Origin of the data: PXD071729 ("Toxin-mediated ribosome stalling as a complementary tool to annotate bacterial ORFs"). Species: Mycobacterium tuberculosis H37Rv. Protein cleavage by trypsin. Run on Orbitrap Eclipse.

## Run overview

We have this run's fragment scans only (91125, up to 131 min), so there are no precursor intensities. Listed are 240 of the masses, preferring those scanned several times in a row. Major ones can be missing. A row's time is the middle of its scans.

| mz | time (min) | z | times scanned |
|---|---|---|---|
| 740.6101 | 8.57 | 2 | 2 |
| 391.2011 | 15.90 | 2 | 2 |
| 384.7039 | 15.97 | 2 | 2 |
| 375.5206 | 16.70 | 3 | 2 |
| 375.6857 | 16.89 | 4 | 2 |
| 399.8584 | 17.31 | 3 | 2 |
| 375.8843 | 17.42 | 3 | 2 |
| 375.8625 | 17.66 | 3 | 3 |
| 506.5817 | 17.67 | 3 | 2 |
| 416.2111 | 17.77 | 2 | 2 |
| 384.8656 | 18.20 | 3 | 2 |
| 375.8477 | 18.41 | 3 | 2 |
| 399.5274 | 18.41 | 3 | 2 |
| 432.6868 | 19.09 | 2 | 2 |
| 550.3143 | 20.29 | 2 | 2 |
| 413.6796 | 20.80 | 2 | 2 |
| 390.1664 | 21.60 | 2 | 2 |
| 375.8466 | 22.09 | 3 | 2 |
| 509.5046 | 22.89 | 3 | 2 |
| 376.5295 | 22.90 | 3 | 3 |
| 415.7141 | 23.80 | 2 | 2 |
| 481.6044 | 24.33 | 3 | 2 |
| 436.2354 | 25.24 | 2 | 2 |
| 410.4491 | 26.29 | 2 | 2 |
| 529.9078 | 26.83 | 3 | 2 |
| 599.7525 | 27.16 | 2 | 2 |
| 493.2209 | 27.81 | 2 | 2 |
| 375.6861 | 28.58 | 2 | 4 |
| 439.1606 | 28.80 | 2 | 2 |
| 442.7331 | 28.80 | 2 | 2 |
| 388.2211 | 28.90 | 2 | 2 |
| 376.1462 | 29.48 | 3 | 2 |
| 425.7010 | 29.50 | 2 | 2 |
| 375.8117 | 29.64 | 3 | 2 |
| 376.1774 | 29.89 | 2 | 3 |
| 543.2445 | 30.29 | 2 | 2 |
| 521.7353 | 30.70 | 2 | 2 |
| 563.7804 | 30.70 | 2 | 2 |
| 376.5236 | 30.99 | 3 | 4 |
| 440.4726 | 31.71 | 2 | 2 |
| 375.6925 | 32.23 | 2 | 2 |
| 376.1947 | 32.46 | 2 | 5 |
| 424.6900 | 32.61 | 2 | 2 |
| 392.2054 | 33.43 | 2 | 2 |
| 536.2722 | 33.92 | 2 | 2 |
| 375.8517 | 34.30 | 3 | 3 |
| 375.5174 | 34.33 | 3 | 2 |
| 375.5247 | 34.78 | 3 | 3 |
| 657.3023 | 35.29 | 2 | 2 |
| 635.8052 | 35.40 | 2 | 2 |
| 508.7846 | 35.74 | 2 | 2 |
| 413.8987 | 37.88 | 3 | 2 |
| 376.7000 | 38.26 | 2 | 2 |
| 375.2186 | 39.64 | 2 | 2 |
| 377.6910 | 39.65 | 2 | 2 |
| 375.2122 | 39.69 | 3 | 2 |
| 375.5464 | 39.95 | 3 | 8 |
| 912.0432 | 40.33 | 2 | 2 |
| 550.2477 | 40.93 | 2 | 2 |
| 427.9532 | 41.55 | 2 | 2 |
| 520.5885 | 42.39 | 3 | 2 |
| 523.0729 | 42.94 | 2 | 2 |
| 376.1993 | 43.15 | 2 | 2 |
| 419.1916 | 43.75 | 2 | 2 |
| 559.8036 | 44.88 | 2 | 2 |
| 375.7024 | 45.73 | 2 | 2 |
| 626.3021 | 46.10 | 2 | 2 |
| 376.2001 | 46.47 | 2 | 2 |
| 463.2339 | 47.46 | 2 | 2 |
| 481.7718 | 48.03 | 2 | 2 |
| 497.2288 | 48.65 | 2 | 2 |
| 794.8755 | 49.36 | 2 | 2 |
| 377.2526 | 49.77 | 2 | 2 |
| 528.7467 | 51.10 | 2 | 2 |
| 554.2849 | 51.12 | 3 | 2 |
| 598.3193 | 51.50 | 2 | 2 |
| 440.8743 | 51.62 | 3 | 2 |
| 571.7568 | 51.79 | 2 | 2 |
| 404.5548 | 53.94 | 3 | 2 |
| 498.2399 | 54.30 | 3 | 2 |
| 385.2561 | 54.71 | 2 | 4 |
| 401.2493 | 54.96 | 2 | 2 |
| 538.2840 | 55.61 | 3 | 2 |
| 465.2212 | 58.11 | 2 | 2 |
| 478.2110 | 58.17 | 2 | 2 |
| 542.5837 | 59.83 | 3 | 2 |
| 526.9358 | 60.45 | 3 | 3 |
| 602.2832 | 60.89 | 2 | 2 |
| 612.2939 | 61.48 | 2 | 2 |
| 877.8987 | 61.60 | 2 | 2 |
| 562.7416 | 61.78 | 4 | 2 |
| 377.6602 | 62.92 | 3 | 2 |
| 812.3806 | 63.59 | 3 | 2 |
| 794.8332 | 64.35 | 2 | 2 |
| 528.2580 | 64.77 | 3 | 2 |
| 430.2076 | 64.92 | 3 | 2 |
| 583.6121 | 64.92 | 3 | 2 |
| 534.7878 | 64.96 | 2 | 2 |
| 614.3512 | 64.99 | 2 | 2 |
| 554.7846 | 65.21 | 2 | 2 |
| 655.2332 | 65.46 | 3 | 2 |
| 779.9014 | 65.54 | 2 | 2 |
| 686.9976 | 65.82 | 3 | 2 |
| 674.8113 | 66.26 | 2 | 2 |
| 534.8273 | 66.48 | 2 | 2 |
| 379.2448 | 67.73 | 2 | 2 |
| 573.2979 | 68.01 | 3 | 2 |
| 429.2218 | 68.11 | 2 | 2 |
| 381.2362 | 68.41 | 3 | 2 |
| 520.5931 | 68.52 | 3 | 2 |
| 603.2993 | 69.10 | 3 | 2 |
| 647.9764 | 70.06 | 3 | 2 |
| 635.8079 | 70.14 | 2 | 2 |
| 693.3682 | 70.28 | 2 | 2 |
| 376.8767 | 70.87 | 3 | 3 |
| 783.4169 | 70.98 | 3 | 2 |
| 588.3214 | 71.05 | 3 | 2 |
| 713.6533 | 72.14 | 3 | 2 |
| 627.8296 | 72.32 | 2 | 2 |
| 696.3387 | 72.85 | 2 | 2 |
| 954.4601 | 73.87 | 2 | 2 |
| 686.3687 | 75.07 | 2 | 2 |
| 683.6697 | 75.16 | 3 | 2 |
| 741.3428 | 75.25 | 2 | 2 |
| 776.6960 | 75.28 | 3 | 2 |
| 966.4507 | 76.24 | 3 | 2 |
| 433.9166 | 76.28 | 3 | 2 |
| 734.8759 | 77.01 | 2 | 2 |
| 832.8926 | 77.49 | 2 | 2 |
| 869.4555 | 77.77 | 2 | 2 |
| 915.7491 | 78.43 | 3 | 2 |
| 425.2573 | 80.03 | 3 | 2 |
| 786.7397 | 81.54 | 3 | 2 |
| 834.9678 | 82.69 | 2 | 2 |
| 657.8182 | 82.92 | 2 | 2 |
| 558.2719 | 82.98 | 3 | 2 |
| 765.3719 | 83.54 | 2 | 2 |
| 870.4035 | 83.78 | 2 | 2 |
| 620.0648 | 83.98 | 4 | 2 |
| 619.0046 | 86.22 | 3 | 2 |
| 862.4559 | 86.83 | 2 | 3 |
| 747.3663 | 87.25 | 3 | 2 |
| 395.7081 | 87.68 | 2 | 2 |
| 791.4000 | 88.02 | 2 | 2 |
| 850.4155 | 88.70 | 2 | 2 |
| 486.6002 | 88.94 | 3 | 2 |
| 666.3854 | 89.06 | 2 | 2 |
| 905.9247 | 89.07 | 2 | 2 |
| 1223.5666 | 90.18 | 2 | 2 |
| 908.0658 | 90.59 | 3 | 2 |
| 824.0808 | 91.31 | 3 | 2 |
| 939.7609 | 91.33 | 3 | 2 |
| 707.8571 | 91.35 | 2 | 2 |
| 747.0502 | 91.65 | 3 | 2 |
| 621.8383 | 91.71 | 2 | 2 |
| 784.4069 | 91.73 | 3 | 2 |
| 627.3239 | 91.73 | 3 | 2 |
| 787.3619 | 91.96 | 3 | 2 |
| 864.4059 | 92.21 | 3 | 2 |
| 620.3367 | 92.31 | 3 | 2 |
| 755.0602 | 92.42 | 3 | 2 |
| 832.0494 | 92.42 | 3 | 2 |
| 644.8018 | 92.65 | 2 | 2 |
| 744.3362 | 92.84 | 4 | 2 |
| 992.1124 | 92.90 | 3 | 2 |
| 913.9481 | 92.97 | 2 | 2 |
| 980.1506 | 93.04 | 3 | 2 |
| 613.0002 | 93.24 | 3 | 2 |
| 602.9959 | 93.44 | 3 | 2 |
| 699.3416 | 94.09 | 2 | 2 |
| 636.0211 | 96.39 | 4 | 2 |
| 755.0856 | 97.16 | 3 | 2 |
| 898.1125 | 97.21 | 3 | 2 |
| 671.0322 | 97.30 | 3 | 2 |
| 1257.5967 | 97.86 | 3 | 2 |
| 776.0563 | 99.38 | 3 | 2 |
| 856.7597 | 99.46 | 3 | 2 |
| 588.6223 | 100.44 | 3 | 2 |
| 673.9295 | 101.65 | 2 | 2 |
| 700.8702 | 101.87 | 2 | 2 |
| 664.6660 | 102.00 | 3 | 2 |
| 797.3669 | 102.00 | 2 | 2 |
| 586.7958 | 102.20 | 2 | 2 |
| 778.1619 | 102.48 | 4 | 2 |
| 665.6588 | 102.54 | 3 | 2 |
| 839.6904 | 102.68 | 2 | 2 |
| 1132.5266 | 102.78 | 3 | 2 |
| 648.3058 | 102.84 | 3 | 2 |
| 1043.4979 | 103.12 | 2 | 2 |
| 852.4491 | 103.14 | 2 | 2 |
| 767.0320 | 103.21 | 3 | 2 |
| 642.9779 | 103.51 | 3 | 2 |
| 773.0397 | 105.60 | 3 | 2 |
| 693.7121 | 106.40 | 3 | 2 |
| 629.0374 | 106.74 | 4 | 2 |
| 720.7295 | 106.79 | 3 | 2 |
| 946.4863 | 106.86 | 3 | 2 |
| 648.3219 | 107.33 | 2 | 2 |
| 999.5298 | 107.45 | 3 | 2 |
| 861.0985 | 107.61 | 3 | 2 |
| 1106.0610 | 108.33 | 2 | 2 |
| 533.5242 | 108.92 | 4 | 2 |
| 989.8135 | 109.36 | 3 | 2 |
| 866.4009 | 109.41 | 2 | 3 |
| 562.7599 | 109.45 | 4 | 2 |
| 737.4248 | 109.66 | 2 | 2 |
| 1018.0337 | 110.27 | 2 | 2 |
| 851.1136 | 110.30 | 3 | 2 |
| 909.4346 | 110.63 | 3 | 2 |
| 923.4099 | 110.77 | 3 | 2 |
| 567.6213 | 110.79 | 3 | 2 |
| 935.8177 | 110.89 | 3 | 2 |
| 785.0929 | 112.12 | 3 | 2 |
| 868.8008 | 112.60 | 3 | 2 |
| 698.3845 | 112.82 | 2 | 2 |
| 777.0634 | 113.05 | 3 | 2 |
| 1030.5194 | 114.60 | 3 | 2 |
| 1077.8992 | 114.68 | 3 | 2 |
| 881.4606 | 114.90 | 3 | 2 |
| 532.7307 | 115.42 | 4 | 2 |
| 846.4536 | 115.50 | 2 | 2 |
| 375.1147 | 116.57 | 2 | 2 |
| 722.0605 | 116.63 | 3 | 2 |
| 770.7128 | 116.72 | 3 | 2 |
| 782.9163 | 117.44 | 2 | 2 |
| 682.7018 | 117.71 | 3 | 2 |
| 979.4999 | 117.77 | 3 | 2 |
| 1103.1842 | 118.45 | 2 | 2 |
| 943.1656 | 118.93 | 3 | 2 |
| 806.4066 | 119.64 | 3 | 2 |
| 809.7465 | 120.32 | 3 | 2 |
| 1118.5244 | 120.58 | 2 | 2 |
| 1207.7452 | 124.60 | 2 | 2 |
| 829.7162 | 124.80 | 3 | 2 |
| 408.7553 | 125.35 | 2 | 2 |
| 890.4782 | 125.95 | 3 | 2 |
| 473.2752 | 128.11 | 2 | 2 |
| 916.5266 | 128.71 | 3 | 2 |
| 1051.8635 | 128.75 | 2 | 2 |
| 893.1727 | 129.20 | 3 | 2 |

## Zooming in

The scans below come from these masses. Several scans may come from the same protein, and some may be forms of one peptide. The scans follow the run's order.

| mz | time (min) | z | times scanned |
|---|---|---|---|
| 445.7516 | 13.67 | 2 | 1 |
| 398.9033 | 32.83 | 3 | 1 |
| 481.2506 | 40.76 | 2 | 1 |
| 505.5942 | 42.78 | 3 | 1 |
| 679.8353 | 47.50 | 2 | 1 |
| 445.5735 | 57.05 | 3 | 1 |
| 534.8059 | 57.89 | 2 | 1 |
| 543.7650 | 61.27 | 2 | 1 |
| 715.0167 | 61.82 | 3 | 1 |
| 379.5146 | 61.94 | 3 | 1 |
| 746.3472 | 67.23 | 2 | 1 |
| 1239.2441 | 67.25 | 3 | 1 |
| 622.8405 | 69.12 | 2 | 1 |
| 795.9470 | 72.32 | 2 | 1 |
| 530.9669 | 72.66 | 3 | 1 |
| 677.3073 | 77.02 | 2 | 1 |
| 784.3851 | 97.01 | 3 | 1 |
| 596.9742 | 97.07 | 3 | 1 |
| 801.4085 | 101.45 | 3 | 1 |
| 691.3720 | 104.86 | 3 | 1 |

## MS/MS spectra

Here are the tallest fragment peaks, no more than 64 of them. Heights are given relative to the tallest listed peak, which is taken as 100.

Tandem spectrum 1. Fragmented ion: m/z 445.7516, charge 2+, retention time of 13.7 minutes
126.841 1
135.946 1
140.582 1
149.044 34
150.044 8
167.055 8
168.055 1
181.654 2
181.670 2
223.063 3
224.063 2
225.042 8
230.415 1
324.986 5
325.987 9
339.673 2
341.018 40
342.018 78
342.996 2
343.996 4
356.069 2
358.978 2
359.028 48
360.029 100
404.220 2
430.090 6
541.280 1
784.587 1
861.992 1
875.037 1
Possible sequences: {"IVHHGTAR": 0.90}
Explained peaks: 404.220 y4; 541.280 y5 +H; 339.673 y6++ +H

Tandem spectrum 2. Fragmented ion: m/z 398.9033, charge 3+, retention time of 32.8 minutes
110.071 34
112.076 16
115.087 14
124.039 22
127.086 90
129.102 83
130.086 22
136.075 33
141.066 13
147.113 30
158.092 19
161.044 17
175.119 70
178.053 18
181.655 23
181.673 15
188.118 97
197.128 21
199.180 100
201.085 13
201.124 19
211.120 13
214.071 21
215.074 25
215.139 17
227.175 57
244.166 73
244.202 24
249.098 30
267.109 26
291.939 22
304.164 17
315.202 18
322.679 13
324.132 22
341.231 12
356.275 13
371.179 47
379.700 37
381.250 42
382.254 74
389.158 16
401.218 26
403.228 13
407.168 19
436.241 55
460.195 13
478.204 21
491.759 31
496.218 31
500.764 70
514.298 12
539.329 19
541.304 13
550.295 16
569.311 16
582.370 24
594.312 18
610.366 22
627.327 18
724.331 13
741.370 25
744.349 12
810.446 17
Possible sequences: {"LARPTAAAQAPK": 0.90}
Explained peaks: 147.113 y1 +K; 244.166 y2 +P; 315.202 y3 +A; 514.298 y5 +AQ; 541.304 y11++; 341.231 b3 +LAR; 539.329 b5 +PT; 610.366 b6 +A; 129.102 y1-H2O; 130.086 y1-NH3; 582.370 a6

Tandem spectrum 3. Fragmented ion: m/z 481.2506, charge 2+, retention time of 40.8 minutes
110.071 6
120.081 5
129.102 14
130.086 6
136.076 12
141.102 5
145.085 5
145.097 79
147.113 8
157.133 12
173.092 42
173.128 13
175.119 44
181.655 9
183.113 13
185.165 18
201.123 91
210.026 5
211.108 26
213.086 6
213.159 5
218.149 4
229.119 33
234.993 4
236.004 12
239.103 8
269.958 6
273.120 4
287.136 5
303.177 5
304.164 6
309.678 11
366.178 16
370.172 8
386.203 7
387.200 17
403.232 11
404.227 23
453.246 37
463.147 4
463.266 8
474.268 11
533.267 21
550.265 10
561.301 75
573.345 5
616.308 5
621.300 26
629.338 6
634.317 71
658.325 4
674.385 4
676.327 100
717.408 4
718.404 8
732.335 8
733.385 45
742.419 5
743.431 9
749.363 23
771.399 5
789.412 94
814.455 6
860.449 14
Possible sequences: {"TALDSAVER": 0.99}
Explained peaks: 175.119 y1 +R; 304.164 y2 +E; 403.232 y3 +V; 474.268 y4 +A; 561.301 y5 +S; 676.327 y6 +D; 789.412 y7 +L; 860.449 y8 +A; 173.092 b2 +TA; 287.136 y2-NH3; 386.203 y3-NH3; 771.399 y7-H2O; 145.097 a2; 201.123 int(LD-CO); 229.119 int(LD)

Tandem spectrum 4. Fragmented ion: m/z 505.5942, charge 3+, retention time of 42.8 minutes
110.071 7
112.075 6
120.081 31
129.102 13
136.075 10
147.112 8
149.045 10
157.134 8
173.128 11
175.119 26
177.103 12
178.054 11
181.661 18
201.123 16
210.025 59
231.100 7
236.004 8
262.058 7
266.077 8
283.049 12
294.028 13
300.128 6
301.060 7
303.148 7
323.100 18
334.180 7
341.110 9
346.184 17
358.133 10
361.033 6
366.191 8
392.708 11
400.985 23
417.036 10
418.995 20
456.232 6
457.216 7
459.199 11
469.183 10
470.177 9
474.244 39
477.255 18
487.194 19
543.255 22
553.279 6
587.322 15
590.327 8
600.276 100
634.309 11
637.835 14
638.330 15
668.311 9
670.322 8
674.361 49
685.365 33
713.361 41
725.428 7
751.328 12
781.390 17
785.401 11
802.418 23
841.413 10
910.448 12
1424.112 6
Possible sequences: {"REAADGIQSLQGNR": 0.99}
Explained peaks: 175.119 y1 +R; 346.184 y3 +GN; 474.244 y4 +Q; 587.322 y5 +L; 674.361 y6 +S; 802.418 y7 +Q; 543.255 b5; 600.276 b6 +G; 713.361 b7 +I; 841.413 b8 +Q; 456.232 y4-H2O; 457.216 y4-NH3; 785.401 y7-NH3; 392.708 y7-H2O++; 910.448 b9-H2O; 685.365 a7

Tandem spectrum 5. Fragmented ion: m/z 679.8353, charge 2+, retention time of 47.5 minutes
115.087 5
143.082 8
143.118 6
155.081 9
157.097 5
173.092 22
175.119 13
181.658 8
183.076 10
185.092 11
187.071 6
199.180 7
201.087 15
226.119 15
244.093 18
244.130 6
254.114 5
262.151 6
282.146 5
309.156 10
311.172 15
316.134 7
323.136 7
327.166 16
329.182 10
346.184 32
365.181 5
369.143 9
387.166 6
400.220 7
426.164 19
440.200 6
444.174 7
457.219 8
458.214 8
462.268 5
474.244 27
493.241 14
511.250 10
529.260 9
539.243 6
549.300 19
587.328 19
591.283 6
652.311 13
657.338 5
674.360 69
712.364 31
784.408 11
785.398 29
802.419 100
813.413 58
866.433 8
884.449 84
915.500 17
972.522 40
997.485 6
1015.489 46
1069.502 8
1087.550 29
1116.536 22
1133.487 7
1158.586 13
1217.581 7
Compared with scan 4, the neutral mass is about 156.10 Da lighter. Shared peaks include that scan's y1, y3, y4, y5, y6 and y7. Moved by the same mass: that scan's b6 to 444.174 (b5 here).
Possible sequences: {"EAADGIQSLQGNR": 0.99}
Explained peaks: 175.119 y1 +R; 346.184 y3 +GN; 474.244 y4 +Q; 587.328 y5 +L; 674.360 y6 +S; 802.419 y7 +Q; 915.500 y8 +I; 972.522 y9 +G; 1087.550 y10 +D; 1158.586 y11 +A; 201.087 b2 +EA; 444.174 b5 +ADG; 457.219 y4-NH3; 657.338 y6-NH3; 784.408 y7-H2O; 785.398 y7-NH3; 183.076 b2-H2O; 254.114 b3-H2O; 369.143 b4-H2O; 426.164 b5-H2O; 539.243 b6-H2O; 173.092 a2; 244.130 a3; 187.071 int(AD); 244.093 int(ADG); 311.172 int(IQS-H2O); 329.182 int(IQS)
Probably co-isolated: AATTMATYSTVSR [z=2] - 143.082 b2; 262.151 y2; 462.268 y4; 549.300 y5; 712.364 y6; 813.413 y7; 884.449 y8; 1015.489 y9; 1116.536 y10; 1217.581 y11

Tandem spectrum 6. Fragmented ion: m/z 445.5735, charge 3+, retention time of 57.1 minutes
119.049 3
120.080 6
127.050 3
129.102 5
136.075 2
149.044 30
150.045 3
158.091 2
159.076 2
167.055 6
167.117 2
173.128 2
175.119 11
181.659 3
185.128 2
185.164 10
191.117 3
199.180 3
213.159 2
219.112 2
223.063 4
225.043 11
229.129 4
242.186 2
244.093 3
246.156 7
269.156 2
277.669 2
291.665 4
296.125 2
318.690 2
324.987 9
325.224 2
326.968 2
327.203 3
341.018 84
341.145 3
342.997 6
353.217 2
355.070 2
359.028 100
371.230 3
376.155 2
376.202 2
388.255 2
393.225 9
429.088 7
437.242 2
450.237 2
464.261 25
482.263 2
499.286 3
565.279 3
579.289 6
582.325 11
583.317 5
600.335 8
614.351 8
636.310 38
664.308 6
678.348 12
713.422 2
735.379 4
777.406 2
Possible sequences: {"KLEQTVGDAFAR": 0.99}
Explained peaks: 175.119 y1 +R; 246.156 y2 +A; 393.225 y3 +F; 464.261 y4 +A; 579.289 y5 +D; 636.310 y6 +G; 735.379 y7 +V; 242.186 b2 +KL; 371.230 b3 +E; 499.286 b4 +Q; 600.335 b5 +T; 158.091 y1-NH3; 229.129 y2-NH3; 376.202 y3-NH3; 353.217 b3-H2O; 482.263 b4-NH3; 582.325 b5-H2O; 291.665 b5-H2O++; 244.093 int(GDA); 120.080 imm F

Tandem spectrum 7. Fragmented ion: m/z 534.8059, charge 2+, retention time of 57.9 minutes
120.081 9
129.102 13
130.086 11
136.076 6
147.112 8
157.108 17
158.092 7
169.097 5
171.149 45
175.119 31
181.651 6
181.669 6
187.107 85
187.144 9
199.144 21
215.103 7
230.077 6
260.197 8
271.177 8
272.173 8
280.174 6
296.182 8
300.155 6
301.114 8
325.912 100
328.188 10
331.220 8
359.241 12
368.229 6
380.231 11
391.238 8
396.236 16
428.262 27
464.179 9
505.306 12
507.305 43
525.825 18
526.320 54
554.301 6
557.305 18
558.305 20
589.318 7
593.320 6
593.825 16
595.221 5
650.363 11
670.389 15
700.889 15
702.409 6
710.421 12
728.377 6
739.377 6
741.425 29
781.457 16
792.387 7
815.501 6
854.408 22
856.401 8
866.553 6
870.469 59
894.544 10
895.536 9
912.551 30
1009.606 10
Possible sequences: {"VVEALEGPVR": 0.99}
Explained peaks: 175.119 y1 +R; 428.262 y4 +GPV; 557.305 y5 +E; 670.389 y6 +L; 741.425 y7 +A; 870.469 y8 +E; 199.144 b2 +VV; 328.188 b3 +E; 157.108 y1-H2O; 158.092 y1-NH3; 171.149 a2; 300.155 int(VEA)
Probably co-isolated: DVDNAYMIK [z=2] - 147.112 y1; 215.103 b2; 260.197 y2; 391.238 y3; 554.301 y4; 739.377 y6; 854.408 y7

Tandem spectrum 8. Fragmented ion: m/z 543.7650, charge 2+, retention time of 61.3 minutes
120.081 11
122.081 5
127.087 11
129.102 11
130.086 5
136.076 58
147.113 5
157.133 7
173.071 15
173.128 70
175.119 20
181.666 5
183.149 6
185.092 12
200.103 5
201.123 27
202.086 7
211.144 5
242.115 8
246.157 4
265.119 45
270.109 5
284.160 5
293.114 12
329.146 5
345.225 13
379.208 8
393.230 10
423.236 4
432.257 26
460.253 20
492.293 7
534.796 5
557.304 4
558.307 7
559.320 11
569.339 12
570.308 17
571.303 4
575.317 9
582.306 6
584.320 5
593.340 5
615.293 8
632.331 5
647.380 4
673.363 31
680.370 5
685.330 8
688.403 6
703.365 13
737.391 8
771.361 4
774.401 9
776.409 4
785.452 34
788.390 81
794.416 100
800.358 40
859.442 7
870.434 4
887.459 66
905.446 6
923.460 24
Possible sequences: {"YEGGSTLFGR": 0.99}
Explained peaks: 175.119 y1 +R; 379.208 y3 +FG; 492.293 y4 +L; 593.340 y5 +T; 680.370 y6 +S; 737.391 y7 +G; 794.416 y8 +G; 923.460 y9 +E; 293.114 b2 +YE; 776.409 y8-H2O; 905.446 y9-H2O; 265.119 a2; 120.081 imm F; 136.076 imm Y
Probably co-isolated: SLVDNVDAVR [z=2] - 201.123 b2; 345.225 y3; 460.253 y4; 559.320 y5; 673.363 y6; 788.390 y7; 887.459 y8

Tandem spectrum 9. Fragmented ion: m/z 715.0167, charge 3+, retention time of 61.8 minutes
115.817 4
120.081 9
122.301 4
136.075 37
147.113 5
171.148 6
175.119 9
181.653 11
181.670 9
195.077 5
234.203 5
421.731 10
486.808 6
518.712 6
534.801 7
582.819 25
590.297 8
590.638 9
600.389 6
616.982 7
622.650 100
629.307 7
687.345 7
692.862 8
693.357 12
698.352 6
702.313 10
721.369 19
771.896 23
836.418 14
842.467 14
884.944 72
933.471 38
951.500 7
Possible sequences: {"GGYPPETGGYPPQPGYPRPR": 0.90}
Explained peaks: 175.119 y1 +R; 842.467 y7; 582.819 y10++ +PPQ; 692.862 y12++ +GY; 721.369 y13++ +G; 771.896 y14++ +T; 836.418 y15++ +E; 884.944 y16++ +P; 933.471 y17++ +P; 622.650 y17+++; 702.313 b7; 136.075 imm Y; 693.357 y12++ iso1

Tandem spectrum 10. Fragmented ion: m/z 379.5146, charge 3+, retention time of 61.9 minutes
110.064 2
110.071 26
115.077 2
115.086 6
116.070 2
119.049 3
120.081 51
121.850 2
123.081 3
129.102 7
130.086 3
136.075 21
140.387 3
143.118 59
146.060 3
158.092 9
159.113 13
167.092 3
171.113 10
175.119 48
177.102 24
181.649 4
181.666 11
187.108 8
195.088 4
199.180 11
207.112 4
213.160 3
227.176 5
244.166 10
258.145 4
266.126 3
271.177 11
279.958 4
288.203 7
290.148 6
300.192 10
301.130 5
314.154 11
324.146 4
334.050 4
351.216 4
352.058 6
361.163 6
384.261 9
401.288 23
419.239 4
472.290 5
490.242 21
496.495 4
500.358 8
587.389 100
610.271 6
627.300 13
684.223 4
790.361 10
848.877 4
Possible sequences: {"GFAAYHWER": 0.90}
Explained peaks: 175.119 y1 +R; 490.242 y3 +WE; 627.300 y4 +H; 314.154 y4++; 790.361 y5 +Y; 324.146 b6++; 158.092 y1-NH3; 610.271 y4-NH3; 177.102 a2; 290.148 int(FAA); 110.071 imm H; 120.081 imm F; 136.075 imm Y

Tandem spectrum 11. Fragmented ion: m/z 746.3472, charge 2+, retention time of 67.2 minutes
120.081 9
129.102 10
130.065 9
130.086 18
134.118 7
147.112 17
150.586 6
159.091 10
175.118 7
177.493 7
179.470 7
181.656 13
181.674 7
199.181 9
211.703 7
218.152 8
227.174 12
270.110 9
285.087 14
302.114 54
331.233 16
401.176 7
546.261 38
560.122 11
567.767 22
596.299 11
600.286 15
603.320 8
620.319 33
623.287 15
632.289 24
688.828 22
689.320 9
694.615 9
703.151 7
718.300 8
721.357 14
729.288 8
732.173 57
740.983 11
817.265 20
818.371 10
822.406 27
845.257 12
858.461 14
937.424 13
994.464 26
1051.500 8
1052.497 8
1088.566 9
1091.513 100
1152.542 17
Possible sequences: {"WDVPGDTTPGQYR": 0.99}
Explained peaks: 175.118 y1 +R; 620.319 y5; 721.357 y6 +T; 822.406 y7 +T; 937.424 y8 +D; 994.464 y9 +G; 1091.513 y10 +P; 546.261 y10++; 302.114 b2 +WD; 401.176 b3 +V; 270.110 int(PGD); 159.091 imm W

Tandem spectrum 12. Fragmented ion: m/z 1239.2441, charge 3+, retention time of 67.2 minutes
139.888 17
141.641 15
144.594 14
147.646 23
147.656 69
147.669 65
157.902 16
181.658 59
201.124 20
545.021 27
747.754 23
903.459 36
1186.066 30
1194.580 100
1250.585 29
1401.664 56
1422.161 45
Possible sequences: {"VTVNAEGSDPNDQPPLESHSPAAPAESNPIASSDSAR via the M+1 peak": 0.55}
Explained peaks: 903.459 y9; 1401.664 y14; 1194.580 y24++; 201.124 b2 +VT; 1186.066 y24-NH3++

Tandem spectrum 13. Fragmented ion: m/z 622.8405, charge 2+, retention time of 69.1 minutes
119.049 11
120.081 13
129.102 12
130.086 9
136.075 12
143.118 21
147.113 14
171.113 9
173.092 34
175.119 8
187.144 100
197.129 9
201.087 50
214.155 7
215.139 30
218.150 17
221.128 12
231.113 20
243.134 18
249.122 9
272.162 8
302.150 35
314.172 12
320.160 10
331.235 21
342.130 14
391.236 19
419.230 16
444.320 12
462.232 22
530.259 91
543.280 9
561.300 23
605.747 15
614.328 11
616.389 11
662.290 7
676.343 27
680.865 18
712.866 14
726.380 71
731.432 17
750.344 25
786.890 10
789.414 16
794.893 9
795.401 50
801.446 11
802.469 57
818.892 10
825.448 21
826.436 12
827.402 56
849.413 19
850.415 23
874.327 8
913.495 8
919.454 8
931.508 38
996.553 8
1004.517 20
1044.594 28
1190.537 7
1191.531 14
Possible sequences: {"AELEADTAIAIK": 0.99}
Explained peaks: 147.113 y1 +K; 331.235 y3 +AI; 444.320 y4 +I; 731.432 y7 +DTA; 802.469 y8 +A; 931.508 y9 +E; 1044.594 y10 +L; 201.087 b2 +AE; 314.172 b3 +L; 129.102 y1-H2O; 130.086 y1-NH3; 913.495 y9-H2O; 173.092 a2; 614.328 precursor-NH3++
Probably co-isolated: YLSRDDVPEDIVASER [z=3] - 175.119 y1; 462.232 y4; 561.300 y5; 750.344 b6; 789.414 y7; 849.413 b7; 1190.537 b10

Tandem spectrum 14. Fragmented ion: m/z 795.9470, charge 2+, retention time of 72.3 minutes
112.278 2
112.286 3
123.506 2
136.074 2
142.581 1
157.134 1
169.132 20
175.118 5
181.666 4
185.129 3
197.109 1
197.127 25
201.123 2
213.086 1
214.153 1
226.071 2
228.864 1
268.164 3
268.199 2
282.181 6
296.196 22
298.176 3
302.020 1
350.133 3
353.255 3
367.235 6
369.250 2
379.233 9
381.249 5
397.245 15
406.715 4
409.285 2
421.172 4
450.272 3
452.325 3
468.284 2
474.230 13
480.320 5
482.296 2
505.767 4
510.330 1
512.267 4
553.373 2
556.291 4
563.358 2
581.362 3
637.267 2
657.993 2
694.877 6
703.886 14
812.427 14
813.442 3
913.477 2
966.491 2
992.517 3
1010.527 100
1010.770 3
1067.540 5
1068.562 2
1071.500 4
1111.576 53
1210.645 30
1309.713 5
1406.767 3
Possible sequences: {"IAPVVTPTPLQPSDR": 0.99}
Explained peaks: 175.118 y1 +R; 474.230 y4 +PSD; 812.427 y7 +PLQ; 406.715 y7++; 913.477 y8 +T; 1010.527 y9 +P; 505.767 y9++; 1111.576 y10 +T; 556.291 y10++; 1210.645 y11 +V; 1309.713 y12 +V; 1406.767 y13 +P; 703.886 y13++; 185.129 b2 +IA; 282.181 b3 +P; 381.249 b4 +V; 480.320 b5 +V; 581.362 b6 +T; 992.517 y9-H2O; 694.877 y13-H2O++; 563.358 b6-H2O; 157.134 a2; 353.255 a4; 452.325 a5; 553.373 a6; 169.132 int(PV-CO); 197.127 int(PV); 201.123 int(VT); 268.164 int(APV); 296.196 int(PVV); 298.176 int(VTP); 367.235 int(APVV); 397.245 int(PVVT)

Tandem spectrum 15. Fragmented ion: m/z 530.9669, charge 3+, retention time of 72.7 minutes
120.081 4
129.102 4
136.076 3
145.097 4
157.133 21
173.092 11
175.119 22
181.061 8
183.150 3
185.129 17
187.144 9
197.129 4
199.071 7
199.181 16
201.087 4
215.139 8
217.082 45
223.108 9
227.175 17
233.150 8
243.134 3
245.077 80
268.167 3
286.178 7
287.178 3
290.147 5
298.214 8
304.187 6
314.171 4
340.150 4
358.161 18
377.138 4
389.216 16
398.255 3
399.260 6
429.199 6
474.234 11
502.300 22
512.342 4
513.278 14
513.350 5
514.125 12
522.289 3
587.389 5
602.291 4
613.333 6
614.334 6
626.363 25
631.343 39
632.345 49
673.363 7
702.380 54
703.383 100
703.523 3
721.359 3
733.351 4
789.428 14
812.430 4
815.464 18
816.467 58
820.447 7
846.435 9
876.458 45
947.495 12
Same neutral mass as scan 14, in a different charge state and at about the same time. Recurring here: that scan's b2, y1, y4 and y7.
Possible sequences: {"IAPVVTPTPLQPSDR": 0.90}
Explained peaks: 175.119 y1 +R; 290.147 y2 +D; 474.234 y4 +PS; 602.291 y5 +Q; 812.430 y7 +PL; 185.129 b2 +IA; 157.133 a2
Probably co-isolated: DELAEIVDR [z=2] - 245.077 b2; 358.161 b3; 389.216 y3; 429.199 b4; 502.300 y4; 631.343 y5; 702.380 y6; 815.464 y7

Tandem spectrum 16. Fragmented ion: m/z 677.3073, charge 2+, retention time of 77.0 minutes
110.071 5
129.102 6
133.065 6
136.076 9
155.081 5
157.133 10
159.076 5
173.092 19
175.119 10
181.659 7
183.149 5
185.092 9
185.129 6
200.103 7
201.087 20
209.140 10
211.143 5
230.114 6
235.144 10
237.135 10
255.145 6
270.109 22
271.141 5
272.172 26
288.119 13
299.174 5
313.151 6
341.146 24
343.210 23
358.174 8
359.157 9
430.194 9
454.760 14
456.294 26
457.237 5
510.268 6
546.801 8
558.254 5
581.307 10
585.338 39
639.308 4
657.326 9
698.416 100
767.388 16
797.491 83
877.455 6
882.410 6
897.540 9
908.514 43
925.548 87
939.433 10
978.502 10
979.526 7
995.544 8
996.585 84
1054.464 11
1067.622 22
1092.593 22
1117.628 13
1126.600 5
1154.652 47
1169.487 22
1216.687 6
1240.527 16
Possible sequences: {"IADDGDWATSFR": 0.90}
Explained peaks: 175.119 y1 +R; 510.268 y4 +TSF; 581.307 y5 +A; 767.388 y6 +W; 882.410 y7 +D; 939.433 y8 +G; 1054.464 y9 +D; 1169.487 y10 +D; 1240.527 y11 +A; 185.129 b2 +IA; 157.133 a2

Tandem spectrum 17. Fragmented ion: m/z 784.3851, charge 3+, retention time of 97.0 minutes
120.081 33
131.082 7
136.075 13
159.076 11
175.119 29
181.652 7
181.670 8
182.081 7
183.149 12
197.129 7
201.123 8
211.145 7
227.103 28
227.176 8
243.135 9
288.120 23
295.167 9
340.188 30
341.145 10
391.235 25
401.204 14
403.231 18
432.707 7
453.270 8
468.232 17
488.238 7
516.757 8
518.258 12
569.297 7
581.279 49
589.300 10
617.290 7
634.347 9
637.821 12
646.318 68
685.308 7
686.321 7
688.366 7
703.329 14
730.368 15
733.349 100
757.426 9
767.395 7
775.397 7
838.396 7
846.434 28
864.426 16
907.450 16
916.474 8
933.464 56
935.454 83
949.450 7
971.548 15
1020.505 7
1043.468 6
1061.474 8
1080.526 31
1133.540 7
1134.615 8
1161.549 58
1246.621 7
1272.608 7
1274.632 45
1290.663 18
Possible sequences: {"SAELSQSPSSSPLFSLSGADIDR": 0.99}
Explained peaks: 175.119 y1 +R; 403.231 y3 +ID; 518.258 y4 +D; 589.300 y5 +A; 646.318 y6 +G; 733.349 y7 +S; 846.434 y8 +L; 933.464 y9 +S; 1080.526 y10 +F; 1290.663 y12 +PL; 159.076 b2 +SA; 288.120 b3 +E; 401.204 b4 +L; 488.238 b5 +S; 703.329 b7 +QS; 1061.474 b11; 685.308 b7-H2O; 1043.468 b11-H2O; 131.082 a2; 183.149 int(PL-CO); 201.123 int(LS); 211.145 int(PL); 243.135 int(EL); 569.297 int(PSSSPL); 120.081 imm F

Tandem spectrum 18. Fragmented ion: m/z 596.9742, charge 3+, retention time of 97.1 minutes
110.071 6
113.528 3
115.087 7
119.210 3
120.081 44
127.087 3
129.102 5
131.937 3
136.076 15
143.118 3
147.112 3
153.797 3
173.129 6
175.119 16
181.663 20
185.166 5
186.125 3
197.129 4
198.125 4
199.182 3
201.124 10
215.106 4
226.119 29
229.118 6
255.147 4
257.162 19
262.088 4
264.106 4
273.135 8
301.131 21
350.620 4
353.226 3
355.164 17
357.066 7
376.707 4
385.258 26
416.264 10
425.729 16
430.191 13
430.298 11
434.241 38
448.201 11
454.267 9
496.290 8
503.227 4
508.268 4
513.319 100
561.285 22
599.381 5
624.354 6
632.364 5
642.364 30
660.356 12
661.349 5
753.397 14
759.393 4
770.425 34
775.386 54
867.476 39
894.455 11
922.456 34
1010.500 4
Possible sequences: {"HYFLVDFPQEPGALR": 0.99}
Explained peaks: 175.119 y1 +R; 416.264 y4 +GAL; 513.319 y5 +P; 257.162 y5++; 642.364 y6 +E; 770.425 y7 +Q; 867.476 y8 +P; 434.241 y8++; 301.131 b2 +HY; 448.201 b3 +F; 561.285 b4 +L; 660.356 b5 +V; 775.386 b6 +D; 922.456 b7 +F; 496.290 y5-NH3; 624.354 y6-H2O; 753.397 y7-NH3; 376.707 y7-H2O++; 425.729 y8-NH3++; 430.191 b3-H2O; 273.135 a2; 632.364 a5; 894.455 a7; 198.125 int(PQ-CO); 215.106 int(VD); 226.119 int(PQ); 355.164 int(PQE); 110.071 imm H; 120.081 imm F; 136.076 imm Y

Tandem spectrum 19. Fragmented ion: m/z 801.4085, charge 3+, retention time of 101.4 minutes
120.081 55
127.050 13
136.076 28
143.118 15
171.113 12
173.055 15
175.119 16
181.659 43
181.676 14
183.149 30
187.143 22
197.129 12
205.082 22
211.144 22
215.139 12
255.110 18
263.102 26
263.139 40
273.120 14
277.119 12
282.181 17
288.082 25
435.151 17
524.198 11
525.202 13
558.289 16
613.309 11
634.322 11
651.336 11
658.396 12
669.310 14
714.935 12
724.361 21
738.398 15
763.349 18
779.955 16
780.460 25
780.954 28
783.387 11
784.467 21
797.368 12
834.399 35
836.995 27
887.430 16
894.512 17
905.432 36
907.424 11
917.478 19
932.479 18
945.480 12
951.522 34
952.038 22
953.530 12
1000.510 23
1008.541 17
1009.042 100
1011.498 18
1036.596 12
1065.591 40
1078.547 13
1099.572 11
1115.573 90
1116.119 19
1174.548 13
Possible sequences: {"TLQPVEDEVYLPIAAETEAASR": 0.90}
Explained peaks: 175.119 y1 +R; 634.322 y6; 763.349 y7 +E; 834.399 y8 +A; 905.432 y9 +A; 1115.573 y11 +PI; 558.289 y11++; 215.139 b2 +TL; 783.387 b7; 1011.498 b9 +EV; 1174.548 b10 +Y; 887.430 y9-H2O; 1000.510 y10-H2O; 197.129 b2-H2O; 651.336 b6-NH3; 187.143 a2; 282.181 int(PIA); 669.310 int(PVEDEV); 136.076 imm Y

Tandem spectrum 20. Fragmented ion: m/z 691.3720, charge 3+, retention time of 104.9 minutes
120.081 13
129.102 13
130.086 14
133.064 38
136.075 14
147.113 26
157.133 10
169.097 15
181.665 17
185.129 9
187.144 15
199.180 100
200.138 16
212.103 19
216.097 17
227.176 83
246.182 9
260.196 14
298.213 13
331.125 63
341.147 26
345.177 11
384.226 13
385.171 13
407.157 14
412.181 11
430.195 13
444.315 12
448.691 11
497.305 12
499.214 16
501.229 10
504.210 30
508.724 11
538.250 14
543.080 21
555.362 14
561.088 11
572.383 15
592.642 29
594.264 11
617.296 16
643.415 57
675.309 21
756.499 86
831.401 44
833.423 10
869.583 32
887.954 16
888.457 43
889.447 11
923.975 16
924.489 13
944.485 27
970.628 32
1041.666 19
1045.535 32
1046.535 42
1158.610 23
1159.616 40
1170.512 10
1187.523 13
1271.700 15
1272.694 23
Possible sequences: {"LLAPNEYIITLGVHDFEK": 0.99}
Explained peaks: 147.113 y1 +K; 538.250 y4 +DFE; 675.309 y5 +H; 831.401 y7 +GV; 944.485 y8 +L; 1045.535 y9 +T; 1158.610 y10 +I; 1271.700 y11 +I; 887.954 y15++; 227.176 b2 +LL; 298.213 b3 +A; 129.102 y1-H2O; 130.086 y1-NH3; 199.180 a2; 341.147 int(PNE); 407.157 int(NEY); 412.181 int(APNE); 504.210 int(PNEY); 617.296 int(PNEYI); 120.081 imm F; 136.075 imm Y; 1272.694 y11 iso1
Probably co-isolated: TNDVAGDGTTTATILAQALIK [z=3] - 216.097 b2; 260.196 y2; 331.125 b3; 430.195 b4; 444.315 y4; 501.229 b5; 643.415 y6; 756.499 y7; 869.583 y8; 970.628 y9; 1041.666 y10

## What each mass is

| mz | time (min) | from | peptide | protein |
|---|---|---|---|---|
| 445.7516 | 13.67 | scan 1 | IVHHGTAR | Rv0669c |
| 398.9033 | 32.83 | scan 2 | LARPTAAAQAPK | Rv0669c |
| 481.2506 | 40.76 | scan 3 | TALDSAVER | Possible integral membrane protein (O53930) |
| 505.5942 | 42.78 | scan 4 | REAADGIQSLQGNR | fhaA |
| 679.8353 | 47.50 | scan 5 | EAADGIQSLQGNR | fhaA |
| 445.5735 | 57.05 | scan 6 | KLEQTVGDAFAR | fhaA |
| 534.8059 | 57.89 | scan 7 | VVEALEGPVR | Possible integral membrane protein (O53930) |
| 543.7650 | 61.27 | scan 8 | YEGGSTLFGR | Rv0669c |
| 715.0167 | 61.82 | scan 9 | GGYPPETGGYPPQPGYPRPR | fhaA |
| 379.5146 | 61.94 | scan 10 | GFAAYHWER | Rv0669c |
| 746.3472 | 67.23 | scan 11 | WDVPGDTTPGQYR | Rv0669c |
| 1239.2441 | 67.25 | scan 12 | VTVNAEGSDPNDQPPLESHSPAAPAESNPIASSDSAR via the M+1 peak (uncertain) | Possible integral membrane protein (O53930), if the peptide is right |
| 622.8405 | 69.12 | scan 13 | AELEADTAIAIK | Possible integral membrane protein (O53930) |
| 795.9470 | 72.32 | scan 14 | IAPVVTPTPLQPSDR | ilvA |
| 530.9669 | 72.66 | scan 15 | IAPVVTPTPLQPSDR | ilvA |
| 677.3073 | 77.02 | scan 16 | IADDGDWATSFR | Rv0669c |
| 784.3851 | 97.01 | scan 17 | SAELSQSPSSSPLFSLSGADIDR | ilvA |
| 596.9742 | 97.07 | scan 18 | HYFLVDFPQEPGALR | ilvA |
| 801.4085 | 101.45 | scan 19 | TLQPVEDEVYLPIAAETEAASR | Possible integral membrane protein (O53930) |
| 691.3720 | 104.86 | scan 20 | LLAPNEYIITLGVHDFEK | fhaA |

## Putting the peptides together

- Scans 1, 2, 8, 10, 11 and 16: 6 peptides of Neutral ceramidase (Rv0669c, O06769). These scans cover residues 221-229, 368-379, 465-474, 572-583 and 598-618 of its 637 residues.
- Scans 3, 7, 13 and 19: 4 peptides of Possible integral membrane protein (Rv1779c, O53930). These scans cover residues 165-173, 324-335, 374-383 and 389-410 of its 597 residues. Scan 12 may belong here too.
- Scans 4, 5, 6, 9 and 20: 5 peptides of FHA domain-containing protein FhaA (fhaA, P71590). These scans cover residues 14-25, 42-73 and 200-219 of its 527 residues.
- Scans 14, 15, 17 and 18: 3 peptides of L-threonine dehydratase biosynthetic IlvA (ilvA, P9WG95). These scans cover residues 2-24, 29-43 and 346-360 of its 429 residues.